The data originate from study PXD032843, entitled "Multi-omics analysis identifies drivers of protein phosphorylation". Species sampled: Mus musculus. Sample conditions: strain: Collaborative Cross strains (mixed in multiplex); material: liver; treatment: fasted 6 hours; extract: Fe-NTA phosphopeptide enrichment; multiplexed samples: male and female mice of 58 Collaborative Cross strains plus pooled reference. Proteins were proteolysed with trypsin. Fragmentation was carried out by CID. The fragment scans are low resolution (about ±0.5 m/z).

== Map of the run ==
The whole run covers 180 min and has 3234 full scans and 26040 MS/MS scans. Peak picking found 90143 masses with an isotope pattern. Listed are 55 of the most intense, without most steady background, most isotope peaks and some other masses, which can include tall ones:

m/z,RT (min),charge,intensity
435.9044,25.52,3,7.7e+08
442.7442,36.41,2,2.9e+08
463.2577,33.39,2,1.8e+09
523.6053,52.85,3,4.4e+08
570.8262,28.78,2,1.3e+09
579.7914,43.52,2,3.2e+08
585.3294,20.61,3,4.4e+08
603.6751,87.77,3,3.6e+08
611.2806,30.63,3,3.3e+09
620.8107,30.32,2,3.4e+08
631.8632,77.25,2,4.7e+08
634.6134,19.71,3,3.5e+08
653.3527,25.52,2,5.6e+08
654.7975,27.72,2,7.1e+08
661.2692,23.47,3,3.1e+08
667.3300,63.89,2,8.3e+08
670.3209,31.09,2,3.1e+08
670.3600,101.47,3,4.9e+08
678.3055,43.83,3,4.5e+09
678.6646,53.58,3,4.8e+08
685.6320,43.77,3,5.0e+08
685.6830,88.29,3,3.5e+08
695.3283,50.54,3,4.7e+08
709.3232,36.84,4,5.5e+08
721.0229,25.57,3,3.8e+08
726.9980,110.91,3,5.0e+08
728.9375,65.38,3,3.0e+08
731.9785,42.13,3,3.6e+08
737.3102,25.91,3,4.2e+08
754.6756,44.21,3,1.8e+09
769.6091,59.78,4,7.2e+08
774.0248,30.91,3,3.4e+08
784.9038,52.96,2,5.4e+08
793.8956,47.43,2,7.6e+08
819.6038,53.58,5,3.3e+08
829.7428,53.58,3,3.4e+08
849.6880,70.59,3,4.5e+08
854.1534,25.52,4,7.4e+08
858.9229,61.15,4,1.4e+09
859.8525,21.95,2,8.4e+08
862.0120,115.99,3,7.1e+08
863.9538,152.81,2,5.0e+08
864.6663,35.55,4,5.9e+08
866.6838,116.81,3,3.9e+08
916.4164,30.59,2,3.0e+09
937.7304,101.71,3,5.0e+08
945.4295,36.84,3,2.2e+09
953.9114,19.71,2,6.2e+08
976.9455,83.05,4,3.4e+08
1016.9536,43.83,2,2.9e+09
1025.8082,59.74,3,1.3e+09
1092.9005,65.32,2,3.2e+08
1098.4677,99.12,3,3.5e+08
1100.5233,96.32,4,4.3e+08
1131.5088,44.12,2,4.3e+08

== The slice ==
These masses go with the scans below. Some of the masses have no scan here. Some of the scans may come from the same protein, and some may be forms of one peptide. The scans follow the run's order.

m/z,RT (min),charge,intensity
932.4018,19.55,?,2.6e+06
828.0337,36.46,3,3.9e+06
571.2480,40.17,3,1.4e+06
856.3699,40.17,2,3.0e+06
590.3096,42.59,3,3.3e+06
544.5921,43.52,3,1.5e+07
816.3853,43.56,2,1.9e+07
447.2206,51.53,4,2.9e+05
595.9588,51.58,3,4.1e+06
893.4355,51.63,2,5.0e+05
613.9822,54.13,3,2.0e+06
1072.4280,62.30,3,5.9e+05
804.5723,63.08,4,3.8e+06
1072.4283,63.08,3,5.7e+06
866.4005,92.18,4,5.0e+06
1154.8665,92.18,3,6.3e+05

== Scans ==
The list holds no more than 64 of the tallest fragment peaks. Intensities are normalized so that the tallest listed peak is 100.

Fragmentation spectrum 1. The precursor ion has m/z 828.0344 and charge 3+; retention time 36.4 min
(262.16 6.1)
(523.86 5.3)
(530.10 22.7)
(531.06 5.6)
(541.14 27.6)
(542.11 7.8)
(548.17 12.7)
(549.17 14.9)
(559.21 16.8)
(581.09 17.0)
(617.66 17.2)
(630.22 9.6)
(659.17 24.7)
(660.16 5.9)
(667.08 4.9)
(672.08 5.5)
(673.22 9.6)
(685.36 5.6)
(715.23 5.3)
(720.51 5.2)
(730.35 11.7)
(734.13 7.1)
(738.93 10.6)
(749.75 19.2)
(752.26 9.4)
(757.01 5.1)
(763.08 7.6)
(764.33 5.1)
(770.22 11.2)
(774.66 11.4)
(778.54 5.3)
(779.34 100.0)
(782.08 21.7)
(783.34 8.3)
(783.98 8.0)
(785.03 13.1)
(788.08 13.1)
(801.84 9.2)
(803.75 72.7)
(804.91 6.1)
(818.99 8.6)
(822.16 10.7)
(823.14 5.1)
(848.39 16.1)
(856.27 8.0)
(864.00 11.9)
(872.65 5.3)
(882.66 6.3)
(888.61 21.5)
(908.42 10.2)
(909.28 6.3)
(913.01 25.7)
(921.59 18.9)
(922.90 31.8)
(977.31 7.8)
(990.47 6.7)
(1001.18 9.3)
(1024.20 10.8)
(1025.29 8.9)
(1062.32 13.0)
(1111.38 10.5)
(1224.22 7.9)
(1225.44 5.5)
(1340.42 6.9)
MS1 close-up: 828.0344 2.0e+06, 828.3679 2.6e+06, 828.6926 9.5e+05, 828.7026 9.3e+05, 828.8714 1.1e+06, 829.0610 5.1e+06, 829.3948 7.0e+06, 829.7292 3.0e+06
Assignments:
y2	262.16
y6	659.17
y9	1024.20
y11	1224.22
y13(2+)	738.93
y14(2+)	774.66
y18(2+)	922.90
b11(2+)	630.22
b12(2+)	673.22
b20(2+)	1111.38
b4-H3PO4	541.14
b9-H3PO4	908.42
b11-H3PO4(2+)	581.09
b14-H2O(2+)	764.33
b15-H3PO4(2+)	782.08
b20-H3PO4(2+)	1062.32
b4-H3PO4 M+1	542.11
y6 M+1	660.16
b9-H3PO4 M+1	909.28
y9 M+1	1025.29
Candidates:
#1 [+229.1629]-GNAS[+79.9663]PGAAAHDSISDYGPQDSR - 0.85
Protein: Transcription factor 20 (Tcf20, Q9EPQ8)

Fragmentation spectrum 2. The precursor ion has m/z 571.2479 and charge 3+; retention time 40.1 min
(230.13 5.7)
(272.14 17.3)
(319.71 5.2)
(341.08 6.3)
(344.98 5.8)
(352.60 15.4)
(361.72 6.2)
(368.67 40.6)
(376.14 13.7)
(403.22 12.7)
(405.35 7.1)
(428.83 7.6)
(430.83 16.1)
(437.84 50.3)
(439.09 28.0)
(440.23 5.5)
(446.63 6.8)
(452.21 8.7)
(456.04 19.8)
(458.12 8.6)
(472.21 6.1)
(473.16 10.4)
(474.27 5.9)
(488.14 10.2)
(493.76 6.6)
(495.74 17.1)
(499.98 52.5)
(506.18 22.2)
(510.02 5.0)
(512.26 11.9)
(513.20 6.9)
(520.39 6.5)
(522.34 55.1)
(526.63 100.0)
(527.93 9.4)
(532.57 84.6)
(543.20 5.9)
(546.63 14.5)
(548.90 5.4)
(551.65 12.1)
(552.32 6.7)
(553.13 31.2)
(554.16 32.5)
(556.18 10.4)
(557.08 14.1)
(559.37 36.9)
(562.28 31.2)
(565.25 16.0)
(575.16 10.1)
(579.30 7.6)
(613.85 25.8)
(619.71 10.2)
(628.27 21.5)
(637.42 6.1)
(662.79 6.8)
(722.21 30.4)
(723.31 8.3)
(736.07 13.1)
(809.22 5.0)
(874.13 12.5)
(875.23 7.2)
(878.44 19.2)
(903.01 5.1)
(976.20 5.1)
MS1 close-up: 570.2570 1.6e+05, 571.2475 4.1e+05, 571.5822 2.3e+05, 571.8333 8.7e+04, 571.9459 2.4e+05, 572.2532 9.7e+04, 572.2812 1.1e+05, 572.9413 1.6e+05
Assignments:
y2	272.14
y3	439.09
y4	552.32
y6	736.07
y6(2+)	368.67
y7(2+)	452.21
y8(2+)	495.74
b4	575.16
b5	722.21
b6	809.22
b6(2+)	405.35
b7	976.20
b10(2+)	637.42
y3-H3PO4	341.08
y6-H3PO4(2+)	319.71
y8-H3PO4(2+)	446.63
y9-H3PO4(2+)	520.39
b10-H2O(2+)	628.27
a2 or y7-H3PO4(2+)	403.22
b3 or b8-H3PO4(2+)	488.14
parent-H2O(3+)	565.25
y3 M+1	440.23
b5 M+1	723.31
Candidates:
#1 [+229.1629]-NSGSFSS[+79.9663]PSIS[+79.9663]PR - 0.60
#2 [+229.1629]-NSGSFSS[+79.9663]PS[+79.9663]ISPR - 0.40
The doubt is over which residue is modified.
Protein: Microtubule-associated tumor suppressor 1 homolog (Mtus1, Q5HZI1)

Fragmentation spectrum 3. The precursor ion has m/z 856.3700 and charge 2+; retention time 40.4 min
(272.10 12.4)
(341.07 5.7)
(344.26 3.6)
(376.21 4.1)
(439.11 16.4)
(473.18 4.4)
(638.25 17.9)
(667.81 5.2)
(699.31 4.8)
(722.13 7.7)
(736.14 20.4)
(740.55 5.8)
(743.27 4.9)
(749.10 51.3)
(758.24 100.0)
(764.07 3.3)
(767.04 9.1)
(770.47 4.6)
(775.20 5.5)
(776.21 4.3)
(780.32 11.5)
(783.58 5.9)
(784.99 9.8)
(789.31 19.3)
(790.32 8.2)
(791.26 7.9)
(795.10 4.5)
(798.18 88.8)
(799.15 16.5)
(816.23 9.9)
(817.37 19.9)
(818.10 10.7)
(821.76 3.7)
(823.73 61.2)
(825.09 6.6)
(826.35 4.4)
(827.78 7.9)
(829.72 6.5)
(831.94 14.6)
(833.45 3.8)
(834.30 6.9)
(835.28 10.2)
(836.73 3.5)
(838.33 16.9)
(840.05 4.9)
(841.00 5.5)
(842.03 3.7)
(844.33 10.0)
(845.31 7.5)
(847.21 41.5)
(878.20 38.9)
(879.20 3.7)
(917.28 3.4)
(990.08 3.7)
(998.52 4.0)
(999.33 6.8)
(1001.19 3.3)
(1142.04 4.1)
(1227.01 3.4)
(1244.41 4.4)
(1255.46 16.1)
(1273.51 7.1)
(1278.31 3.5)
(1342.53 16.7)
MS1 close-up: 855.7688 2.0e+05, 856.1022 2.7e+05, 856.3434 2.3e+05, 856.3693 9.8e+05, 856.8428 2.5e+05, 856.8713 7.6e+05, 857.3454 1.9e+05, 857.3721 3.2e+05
Assignments:
y2	272.10
y3	439.11
y6	736.14
b1	344.26
b5	722.13
b10	1273.51
y3-H3PO4	341.07
y6-H3PO4	638.25
b7-H3PO4	878.20
b10-H2O	1255.46
b11-H3PO4	1342.53
parent-H2O(2+)	847.21
b7-H3PO4 M+1	879.20
Candidates:
#1 [+229.1629]-NSGSFSS[+79.9663]PSIS[+79.9663]PR - 0.40
#2 [+229.1629]-NSGSFS[+79.9663]SPSIS[+79.9663]PR - 0.25
#3 [+229.1629]-NS[+79.9663]GSFSSPSIS[+79.9663]PR - 0.10
#4 [+229.1629]-NSGS[+79.9663]FSSPSIS[+79.9663]PR - 0.10
The doubt is over which residue is modified.
Protein: Microtubule-associated tumor suppressor 1 homolog (Mtus1, Q5HZI1)

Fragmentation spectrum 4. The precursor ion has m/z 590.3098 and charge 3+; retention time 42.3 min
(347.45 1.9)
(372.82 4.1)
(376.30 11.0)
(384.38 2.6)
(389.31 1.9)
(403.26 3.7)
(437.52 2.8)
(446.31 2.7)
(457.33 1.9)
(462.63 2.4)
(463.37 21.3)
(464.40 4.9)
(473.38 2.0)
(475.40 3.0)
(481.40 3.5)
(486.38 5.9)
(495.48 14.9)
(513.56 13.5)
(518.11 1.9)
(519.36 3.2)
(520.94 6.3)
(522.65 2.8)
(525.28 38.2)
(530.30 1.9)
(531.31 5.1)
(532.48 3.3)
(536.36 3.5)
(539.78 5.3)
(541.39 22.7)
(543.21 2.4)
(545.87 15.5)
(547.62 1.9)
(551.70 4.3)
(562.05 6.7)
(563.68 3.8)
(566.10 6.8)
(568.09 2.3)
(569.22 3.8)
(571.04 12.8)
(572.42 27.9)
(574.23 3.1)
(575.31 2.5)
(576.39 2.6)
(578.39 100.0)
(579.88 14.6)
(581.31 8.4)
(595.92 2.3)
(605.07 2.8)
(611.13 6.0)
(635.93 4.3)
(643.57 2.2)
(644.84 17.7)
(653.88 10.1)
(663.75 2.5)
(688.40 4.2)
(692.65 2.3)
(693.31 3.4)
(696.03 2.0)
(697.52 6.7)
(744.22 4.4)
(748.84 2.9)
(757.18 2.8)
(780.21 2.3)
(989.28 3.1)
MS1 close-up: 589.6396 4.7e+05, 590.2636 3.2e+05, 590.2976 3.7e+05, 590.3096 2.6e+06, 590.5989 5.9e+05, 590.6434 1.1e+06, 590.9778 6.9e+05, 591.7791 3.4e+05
Assignments:
y1	376.30
y2	463.37
y4	693.31
y8(2+)	531.31
y9(2+)	579.88
b7(2+)	495.48
b10(2+)	653.88
y9-H2O(2+)	571.04
b10-H2O(2+)	644.84
y2 M+1	464.40
Candidates:
#1 [+229.1629]-SLT[+79.9663]PPPSSTESK[+229.1629] - 0.60
#2 [+229.1629]-S[+79.9663]LTPPPSSTESK[+229.1629] - 0.35
The doubt is over which residue is modified.
Protein: Transcription factor 20 (Tcf20, Q9EPQ8)

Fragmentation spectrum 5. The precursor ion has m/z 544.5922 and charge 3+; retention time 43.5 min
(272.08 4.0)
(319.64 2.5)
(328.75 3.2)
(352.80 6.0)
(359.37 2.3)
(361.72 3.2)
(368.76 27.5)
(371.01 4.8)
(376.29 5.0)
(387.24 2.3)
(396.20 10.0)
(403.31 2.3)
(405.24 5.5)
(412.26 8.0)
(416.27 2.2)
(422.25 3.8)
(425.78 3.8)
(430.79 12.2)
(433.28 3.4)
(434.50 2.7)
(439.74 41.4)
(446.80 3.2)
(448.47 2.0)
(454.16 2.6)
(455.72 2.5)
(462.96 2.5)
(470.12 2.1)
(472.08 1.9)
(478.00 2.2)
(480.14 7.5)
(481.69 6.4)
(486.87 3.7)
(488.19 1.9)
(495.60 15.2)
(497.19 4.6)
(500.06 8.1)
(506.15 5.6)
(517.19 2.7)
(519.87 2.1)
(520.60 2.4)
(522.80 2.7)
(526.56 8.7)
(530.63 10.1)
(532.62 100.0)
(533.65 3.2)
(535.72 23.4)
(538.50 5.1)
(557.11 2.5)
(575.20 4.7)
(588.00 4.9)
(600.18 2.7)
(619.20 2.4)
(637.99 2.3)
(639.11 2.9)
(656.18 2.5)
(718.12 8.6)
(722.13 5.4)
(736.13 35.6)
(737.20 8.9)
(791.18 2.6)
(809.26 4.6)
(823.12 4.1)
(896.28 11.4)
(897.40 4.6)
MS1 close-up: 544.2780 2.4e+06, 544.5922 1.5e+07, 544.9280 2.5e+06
Assignments:
y2	272.08
y5	639.11
y6	736.13
y6(2+)	368.76
y7	823.12
b3	488.19
b4	575.20
b5	722.13
b6	809.26
b7	896.28
y4-H3PO4	454.16
y6-H2O	718.12
b6-H2O(2+)	396.20
b7-H2O(2+)	439.74
y6 M+1	737.20
b7 M+1	897.40
Candidates:
#1 [+229.1629]-NSGSFSSPSIS[+79.9663]PR - 0.50
#2 [+229.1629]-NSGSFSSPS[+79.9663]ISPR - 0.45
The doubt is over which residue is modified.
Protein: Microtubule-associated tumor suppressor 1 homolog (Mtus1, Q5HZI1)

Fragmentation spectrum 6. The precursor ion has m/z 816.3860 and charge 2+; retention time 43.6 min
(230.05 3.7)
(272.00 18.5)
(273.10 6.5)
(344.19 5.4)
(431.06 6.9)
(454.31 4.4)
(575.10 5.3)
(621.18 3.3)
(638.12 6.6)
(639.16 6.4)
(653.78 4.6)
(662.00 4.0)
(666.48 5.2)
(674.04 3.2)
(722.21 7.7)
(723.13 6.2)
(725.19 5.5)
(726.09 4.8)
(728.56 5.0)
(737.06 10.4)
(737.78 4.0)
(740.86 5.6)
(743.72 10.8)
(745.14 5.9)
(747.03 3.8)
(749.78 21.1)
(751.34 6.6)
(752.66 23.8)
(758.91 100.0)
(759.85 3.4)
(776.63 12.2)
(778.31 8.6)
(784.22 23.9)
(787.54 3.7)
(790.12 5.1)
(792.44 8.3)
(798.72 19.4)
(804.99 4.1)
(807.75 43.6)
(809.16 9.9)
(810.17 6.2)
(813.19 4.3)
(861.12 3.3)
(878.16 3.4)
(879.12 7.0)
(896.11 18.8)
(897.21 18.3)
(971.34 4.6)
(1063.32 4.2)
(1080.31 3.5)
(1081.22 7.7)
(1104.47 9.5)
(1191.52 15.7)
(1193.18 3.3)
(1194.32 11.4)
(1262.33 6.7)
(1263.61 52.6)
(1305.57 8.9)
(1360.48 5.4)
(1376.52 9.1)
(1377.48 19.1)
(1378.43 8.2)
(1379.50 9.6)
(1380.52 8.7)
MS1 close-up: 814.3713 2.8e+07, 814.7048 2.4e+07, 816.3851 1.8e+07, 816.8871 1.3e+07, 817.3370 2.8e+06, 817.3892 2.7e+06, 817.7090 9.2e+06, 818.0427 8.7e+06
Assignments:
y2	272.00
b1	344.19
b2	431.06
b4	575.10
b5	722.21
b6	809.16
b7	896.11
b9	1080.31
b11	1360.48
y4-H3PO4	454.31
y5-H2O	621.18
y6-H3PO4	638.12
y7-H3PO4	725.19
b7-H2O	878.16
b7-NH3	879.12
b9-NH3	1063.32
b11-H3PO4	1262.33
b6 M+1	810.17
Candidates:
#1 [+229.1629]-NSGSFSSPSIS[+79.9663]PR - 0.98
Protein: Microtubule-associated tumor suppressor 1 homolog (Mtus1, Q5HZI1)

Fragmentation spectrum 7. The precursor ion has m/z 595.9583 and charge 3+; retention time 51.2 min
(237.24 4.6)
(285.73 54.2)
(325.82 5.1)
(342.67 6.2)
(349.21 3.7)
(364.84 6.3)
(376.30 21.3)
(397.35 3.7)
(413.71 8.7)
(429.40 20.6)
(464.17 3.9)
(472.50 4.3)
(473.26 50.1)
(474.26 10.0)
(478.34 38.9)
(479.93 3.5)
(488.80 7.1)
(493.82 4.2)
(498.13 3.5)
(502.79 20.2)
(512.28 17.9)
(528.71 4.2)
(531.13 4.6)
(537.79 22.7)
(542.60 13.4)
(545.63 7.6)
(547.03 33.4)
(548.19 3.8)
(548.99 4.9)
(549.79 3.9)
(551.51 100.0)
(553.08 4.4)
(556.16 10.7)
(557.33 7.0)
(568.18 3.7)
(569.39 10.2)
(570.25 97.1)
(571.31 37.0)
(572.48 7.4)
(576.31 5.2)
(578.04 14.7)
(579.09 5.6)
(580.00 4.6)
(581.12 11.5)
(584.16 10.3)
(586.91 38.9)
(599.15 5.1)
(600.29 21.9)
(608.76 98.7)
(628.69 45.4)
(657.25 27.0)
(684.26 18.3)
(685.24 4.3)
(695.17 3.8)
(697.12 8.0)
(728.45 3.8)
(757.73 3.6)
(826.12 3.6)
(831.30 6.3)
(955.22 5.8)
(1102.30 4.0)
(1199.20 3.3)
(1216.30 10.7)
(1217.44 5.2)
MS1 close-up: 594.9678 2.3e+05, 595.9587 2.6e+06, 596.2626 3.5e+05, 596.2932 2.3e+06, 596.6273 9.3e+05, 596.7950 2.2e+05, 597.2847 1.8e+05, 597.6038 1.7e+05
Assignments:
y1	376.30
y2	473.26
y2(2+)	237.24
y3	570.25
y3(2+)	285.73
y4	684.26
y4(2+)	342.67
y5	831.30
y9(2+)	695.17
b3	697.12
b3(2+)	349.21
b4	826.12
b4(2+)	413.71
b5	955.22
b5(2+)	478.34
b6	1102.30
b6(2+)	551.51
b7	1216.30
b7(2+)	608.76
b8(2+)	657.25
b3-H3PO4	599.15
b4-H3PO4(2+)	364.84
b5-H3PO4(2+)	429.40
b6-H3PO4(2+)	502.79
b6-H2O(2+)	542.60
y2 M+1	474.26
y3 M+1	571.31
y4 M+1	685.24
b7 M+1	1217.44
Candidates:
#1 [+229.1629]-S[+79.9663]YHEEFNPPK[+229.1629] - 0.99
Protein: Adenylate kinase 2, mitochondrial (Ak2, Q9WTP6)

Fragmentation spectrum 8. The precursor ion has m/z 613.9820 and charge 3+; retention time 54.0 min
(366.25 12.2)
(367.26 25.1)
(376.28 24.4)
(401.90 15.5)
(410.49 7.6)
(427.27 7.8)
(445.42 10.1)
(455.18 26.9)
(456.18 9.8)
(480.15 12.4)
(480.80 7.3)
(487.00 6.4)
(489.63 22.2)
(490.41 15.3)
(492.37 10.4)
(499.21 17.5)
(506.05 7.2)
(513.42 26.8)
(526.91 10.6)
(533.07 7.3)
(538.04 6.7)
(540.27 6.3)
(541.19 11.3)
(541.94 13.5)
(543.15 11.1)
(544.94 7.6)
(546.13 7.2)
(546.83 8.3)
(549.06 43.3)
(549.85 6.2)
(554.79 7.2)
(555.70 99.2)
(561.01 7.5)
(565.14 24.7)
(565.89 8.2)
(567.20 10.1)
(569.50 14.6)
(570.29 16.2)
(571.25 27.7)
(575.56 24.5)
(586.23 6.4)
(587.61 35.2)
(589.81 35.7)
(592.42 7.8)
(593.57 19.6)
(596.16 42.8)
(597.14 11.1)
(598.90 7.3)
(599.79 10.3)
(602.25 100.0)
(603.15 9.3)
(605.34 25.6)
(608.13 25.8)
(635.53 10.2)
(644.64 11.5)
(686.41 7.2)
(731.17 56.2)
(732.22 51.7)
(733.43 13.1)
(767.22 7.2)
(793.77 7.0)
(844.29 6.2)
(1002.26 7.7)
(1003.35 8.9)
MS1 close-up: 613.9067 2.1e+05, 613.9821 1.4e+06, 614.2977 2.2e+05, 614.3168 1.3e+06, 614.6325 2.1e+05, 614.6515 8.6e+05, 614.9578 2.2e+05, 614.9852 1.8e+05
Assignments:
y6	731.17
y6(2+)	366.25
y7	844.29
y11(2+)	596.16
y12(2+)	644.64
b4(2+)	376.28
b7(2+)	499.21
b8(2+)	555.70
b9-H3PO4(2+)	554.79
parent-H2O(3+)	608.13
Candidates:
#1 [+229.1629]-RS[+79.9663]PTSSAIPFQSPR - 0.60
#2 [+229.1629]-RSPTSS[+79.9663]AIPFQSPR - 0.10
#3 [+229.1629]-RSPTS[+79.9663]SAIPFQSPR - 0.10
#4 [+229.1629]-RSPT[+79.9663]SSAIPFQSPR - 0.10
The doubt is over which residue is modified.
Protein: Microtubule-associated tumor suppressor 1 homolog (Mtus1, Q5HZI1)

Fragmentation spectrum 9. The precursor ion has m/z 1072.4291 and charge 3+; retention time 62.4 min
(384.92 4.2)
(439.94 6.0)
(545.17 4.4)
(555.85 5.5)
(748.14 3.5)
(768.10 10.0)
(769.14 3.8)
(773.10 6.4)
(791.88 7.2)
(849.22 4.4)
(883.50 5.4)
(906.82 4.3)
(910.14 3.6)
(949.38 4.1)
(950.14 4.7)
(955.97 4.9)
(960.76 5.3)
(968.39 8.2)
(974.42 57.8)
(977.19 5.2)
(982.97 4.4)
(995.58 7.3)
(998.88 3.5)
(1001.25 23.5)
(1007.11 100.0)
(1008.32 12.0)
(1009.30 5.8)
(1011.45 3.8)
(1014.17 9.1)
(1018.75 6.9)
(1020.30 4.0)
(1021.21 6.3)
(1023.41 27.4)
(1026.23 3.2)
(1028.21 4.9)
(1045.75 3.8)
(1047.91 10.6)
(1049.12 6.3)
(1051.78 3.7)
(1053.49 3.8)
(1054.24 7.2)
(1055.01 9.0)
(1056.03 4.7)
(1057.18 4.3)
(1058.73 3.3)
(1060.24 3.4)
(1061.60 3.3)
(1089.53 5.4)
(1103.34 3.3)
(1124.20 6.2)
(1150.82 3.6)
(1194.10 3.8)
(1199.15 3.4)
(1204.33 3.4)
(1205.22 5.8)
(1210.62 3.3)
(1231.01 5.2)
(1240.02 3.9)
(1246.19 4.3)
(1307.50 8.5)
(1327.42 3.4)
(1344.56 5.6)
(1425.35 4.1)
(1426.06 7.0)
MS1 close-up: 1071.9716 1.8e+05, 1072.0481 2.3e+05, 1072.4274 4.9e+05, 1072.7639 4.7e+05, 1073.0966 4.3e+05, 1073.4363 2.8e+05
Assignments:
y7	1011.45
y12(2+)	791.88
y16(2+)	1055.01
b3	545.17
y21-H3PO4(2+)	1344.56
b20-H2O(2+)	1307.50
Candidates:
#1 [+229.1629]-EADIDS[+79.9663]S[+79.9663]DES[+79.9663]DVEEDVDQPSAHK[+229.1629] - 0.85
Protein: Cleavage and polyadenylation specificity factor subunit 2 (Cpsf2, O35218)

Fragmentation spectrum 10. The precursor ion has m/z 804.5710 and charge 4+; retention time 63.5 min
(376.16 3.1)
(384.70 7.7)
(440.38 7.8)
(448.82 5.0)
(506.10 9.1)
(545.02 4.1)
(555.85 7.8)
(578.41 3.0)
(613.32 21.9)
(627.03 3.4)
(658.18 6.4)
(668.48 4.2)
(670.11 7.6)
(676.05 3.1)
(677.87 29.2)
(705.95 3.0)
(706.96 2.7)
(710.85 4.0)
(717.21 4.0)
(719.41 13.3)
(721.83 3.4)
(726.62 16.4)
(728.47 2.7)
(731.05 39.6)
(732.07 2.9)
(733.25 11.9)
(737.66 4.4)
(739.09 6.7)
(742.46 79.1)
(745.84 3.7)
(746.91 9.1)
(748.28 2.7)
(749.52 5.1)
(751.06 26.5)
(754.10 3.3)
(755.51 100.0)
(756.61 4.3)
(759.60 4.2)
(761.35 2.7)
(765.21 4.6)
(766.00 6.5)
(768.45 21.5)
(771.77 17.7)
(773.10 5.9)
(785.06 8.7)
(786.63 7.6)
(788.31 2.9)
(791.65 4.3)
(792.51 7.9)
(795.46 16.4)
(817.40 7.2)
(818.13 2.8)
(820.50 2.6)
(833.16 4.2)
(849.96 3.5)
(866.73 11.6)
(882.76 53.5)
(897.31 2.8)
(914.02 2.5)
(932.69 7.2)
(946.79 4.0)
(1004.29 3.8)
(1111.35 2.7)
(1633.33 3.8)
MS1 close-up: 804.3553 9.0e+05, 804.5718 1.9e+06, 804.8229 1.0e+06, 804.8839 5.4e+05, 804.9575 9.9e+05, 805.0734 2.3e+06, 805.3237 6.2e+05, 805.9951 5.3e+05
Assignments:
y1	376.16
y5	768.45
y5(2+)	384.70
y6(2+)	448.82
y7(2+)	506.10
y8(2+)	555.85
y9(2+)	613.32
y10(2+)	677.87
y11(2+)	742.46
b4	658.18
b11	1633.33
b11(2+)	817.40
b12(2+)	866.73
y11-H2O(2+)	733.25
b5-H2O	755.51
b13-H3PO4(2+)	882.76
b14-H3PO4(2+)	946.79
b15-H3PO4(2+)	1004.29
b17-H3PO4(2+)	1111.35
b5-H2O M+1	756.61
Candidates:
#1 [+229.1629]-EADIDS[+79.9663]S[+79.9663]DES[+79.9663]DVEEDVDQPSAHK[+229.1629] - 0.95
Protein: Cleavage and polyadenylation specificity factor subunit 2 (Cpsf2, O35218)

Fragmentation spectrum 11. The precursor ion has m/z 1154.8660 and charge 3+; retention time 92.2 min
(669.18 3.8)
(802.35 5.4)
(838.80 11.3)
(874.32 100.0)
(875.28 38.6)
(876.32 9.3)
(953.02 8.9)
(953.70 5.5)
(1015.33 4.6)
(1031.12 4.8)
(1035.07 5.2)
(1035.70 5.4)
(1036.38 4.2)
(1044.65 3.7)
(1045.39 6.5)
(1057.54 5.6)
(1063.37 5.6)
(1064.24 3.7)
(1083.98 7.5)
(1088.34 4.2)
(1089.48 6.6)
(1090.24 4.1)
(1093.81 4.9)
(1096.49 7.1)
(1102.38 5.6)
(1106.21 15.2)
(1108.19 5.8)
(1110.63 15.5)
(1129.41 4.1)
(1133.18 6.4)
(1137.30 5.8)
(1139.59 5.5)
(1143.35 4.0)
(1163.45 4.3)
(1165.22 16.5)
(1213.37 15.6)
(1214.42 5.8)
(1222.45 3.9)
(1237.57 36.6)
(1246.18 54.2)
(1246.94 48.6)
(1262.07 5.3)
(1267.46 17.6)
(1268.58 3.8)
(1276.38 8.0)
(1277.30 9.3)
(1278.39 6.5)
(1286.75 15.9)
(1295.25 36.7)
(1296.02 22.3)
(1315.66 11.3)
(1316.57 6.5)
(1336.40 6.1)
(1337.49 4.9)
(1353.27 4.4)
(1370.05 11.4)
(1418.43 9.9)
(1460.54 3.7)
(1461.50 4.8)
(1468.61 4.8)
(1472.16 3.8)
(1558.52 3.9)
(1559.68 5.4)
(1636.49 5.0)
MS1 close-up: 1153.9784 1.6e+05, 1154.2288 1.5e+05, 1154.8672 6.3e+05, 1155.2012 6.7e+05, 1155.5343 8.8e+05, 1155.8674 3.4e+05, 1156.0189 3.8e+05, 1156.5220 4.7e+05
Assignments:
y9	1035.70
y10	1163.45
y11	1276.38
y22(2+)	1295.25
b6	874.32
b13(2+)	838.80
b15(2+)	953.02
y21-H2O(2+)	1237.57
y22-H3PO4(2+) or y21(2+)	1246.18
b6 M+1	875.28
Candidates:
#1 [+229.1629]-VTVTEDPHIDSHDNDS[+79.9663]DIQSSTEELTLR - 0.85
Protein: Microtubule-associated tumor suppressor 1 homolog (Mtus1, Q5HZI1)

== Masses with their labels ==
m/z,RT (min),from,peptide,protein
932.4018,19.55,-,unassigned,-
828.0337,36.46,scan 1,[+229.1629]-GNAS[+79.9663]PGAAAHDSISDYGPQDSR,Tcf20
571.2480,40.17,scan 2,[+229.1629]-NSGSFSS[+79.9663]PSIS[+79.9663]PR (site uncertain),Mtus1
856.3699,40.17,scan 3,[+229.1629]-NSGSFSS[+79.9663]PSIS[+79.9663]PR (site uncertain),Mtus1
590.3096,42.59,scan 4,[+229.1629]-SLT[+79.9663]PPPSSTESK[+229.1629] (site uncertain),Tcf20
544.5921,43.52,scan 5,[+229.1629]-NSGSFSSPSIS[+79.9663]PR (site uncertain),Mtus1
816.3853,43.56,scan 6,[+229.1629]-NSGSFSSPSIS[+79.9663]PR,Mtus1
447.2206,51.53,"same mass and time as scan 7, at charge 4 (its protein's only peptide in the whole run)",[+229.1629]-S[+79.9663]YHEEFNPPK[+229.1629],Ak2 (rests on one peptide)
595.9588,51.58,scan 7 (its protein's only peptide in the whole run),[+229.1629]-S[+79.9663]YHEEFNPPK[+229.1629],Ak2 (rests on one peptide)
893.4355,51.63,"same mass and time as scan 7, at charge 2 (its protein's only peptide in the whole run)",[+229.1629]-S[+79.9663]YHEEFNPPK[+229.1629],Ak2 (rests on one peptide)
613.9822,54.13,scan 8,[+229.1629]-RS[+79.9663]PTSSAIPFQSPR (site uncertain),Mtus1
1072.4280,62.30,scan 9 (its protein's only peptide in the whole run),[+229.1629]-EADIDS[+79.9663]S[+79.9663]DES[+79.9663]DVEEDVDQPSAHK[+229.1629],Cpsf2 (rests on one peptide)
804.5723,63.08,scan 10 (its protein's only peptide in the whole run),[+229.1629]-EADIDS[+79.9663]S[+79.9663]DES[+79.9663]DVEEDVDQPSAHK[+229.1629],Cpsf2 (rests on one peptide)
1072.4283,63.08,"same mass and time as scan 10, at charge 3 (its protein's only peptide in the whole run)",[+229.1629]-EADIDS[+79.9663]S[+79.9663]DES[+79.9663]DVEEDVDQPSAHK[+229.1629],Cpsf2 (rests on one peptide)
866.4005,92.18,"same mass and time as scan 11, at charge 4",[+229.1629]-VTVTEDPHIDSHDNDS[+79.9663]DIQSSTEELTLR,Mtus1
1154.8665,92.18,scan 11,[+229.1629]-VTVTEDPHIDSHDNDS[+79.9663]DIQSSTEELTLR,Mtus1

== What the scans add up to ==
- Scans 1 and 4: 2 peptides of Transcription factor 20 (Tcf20, Q9EPQ8). These scans cover residues 991-1012 and 1697-1708 of its 1987 residues.
- Scans 2, 3, 5, 6, 8 and 11: 3 peptides of Microtubule-associated tumor suppressor 1 homolog (Mtus1, Q5HZI1). These scans cover residues 365-392 and 1184-1210 of its 1210 residues.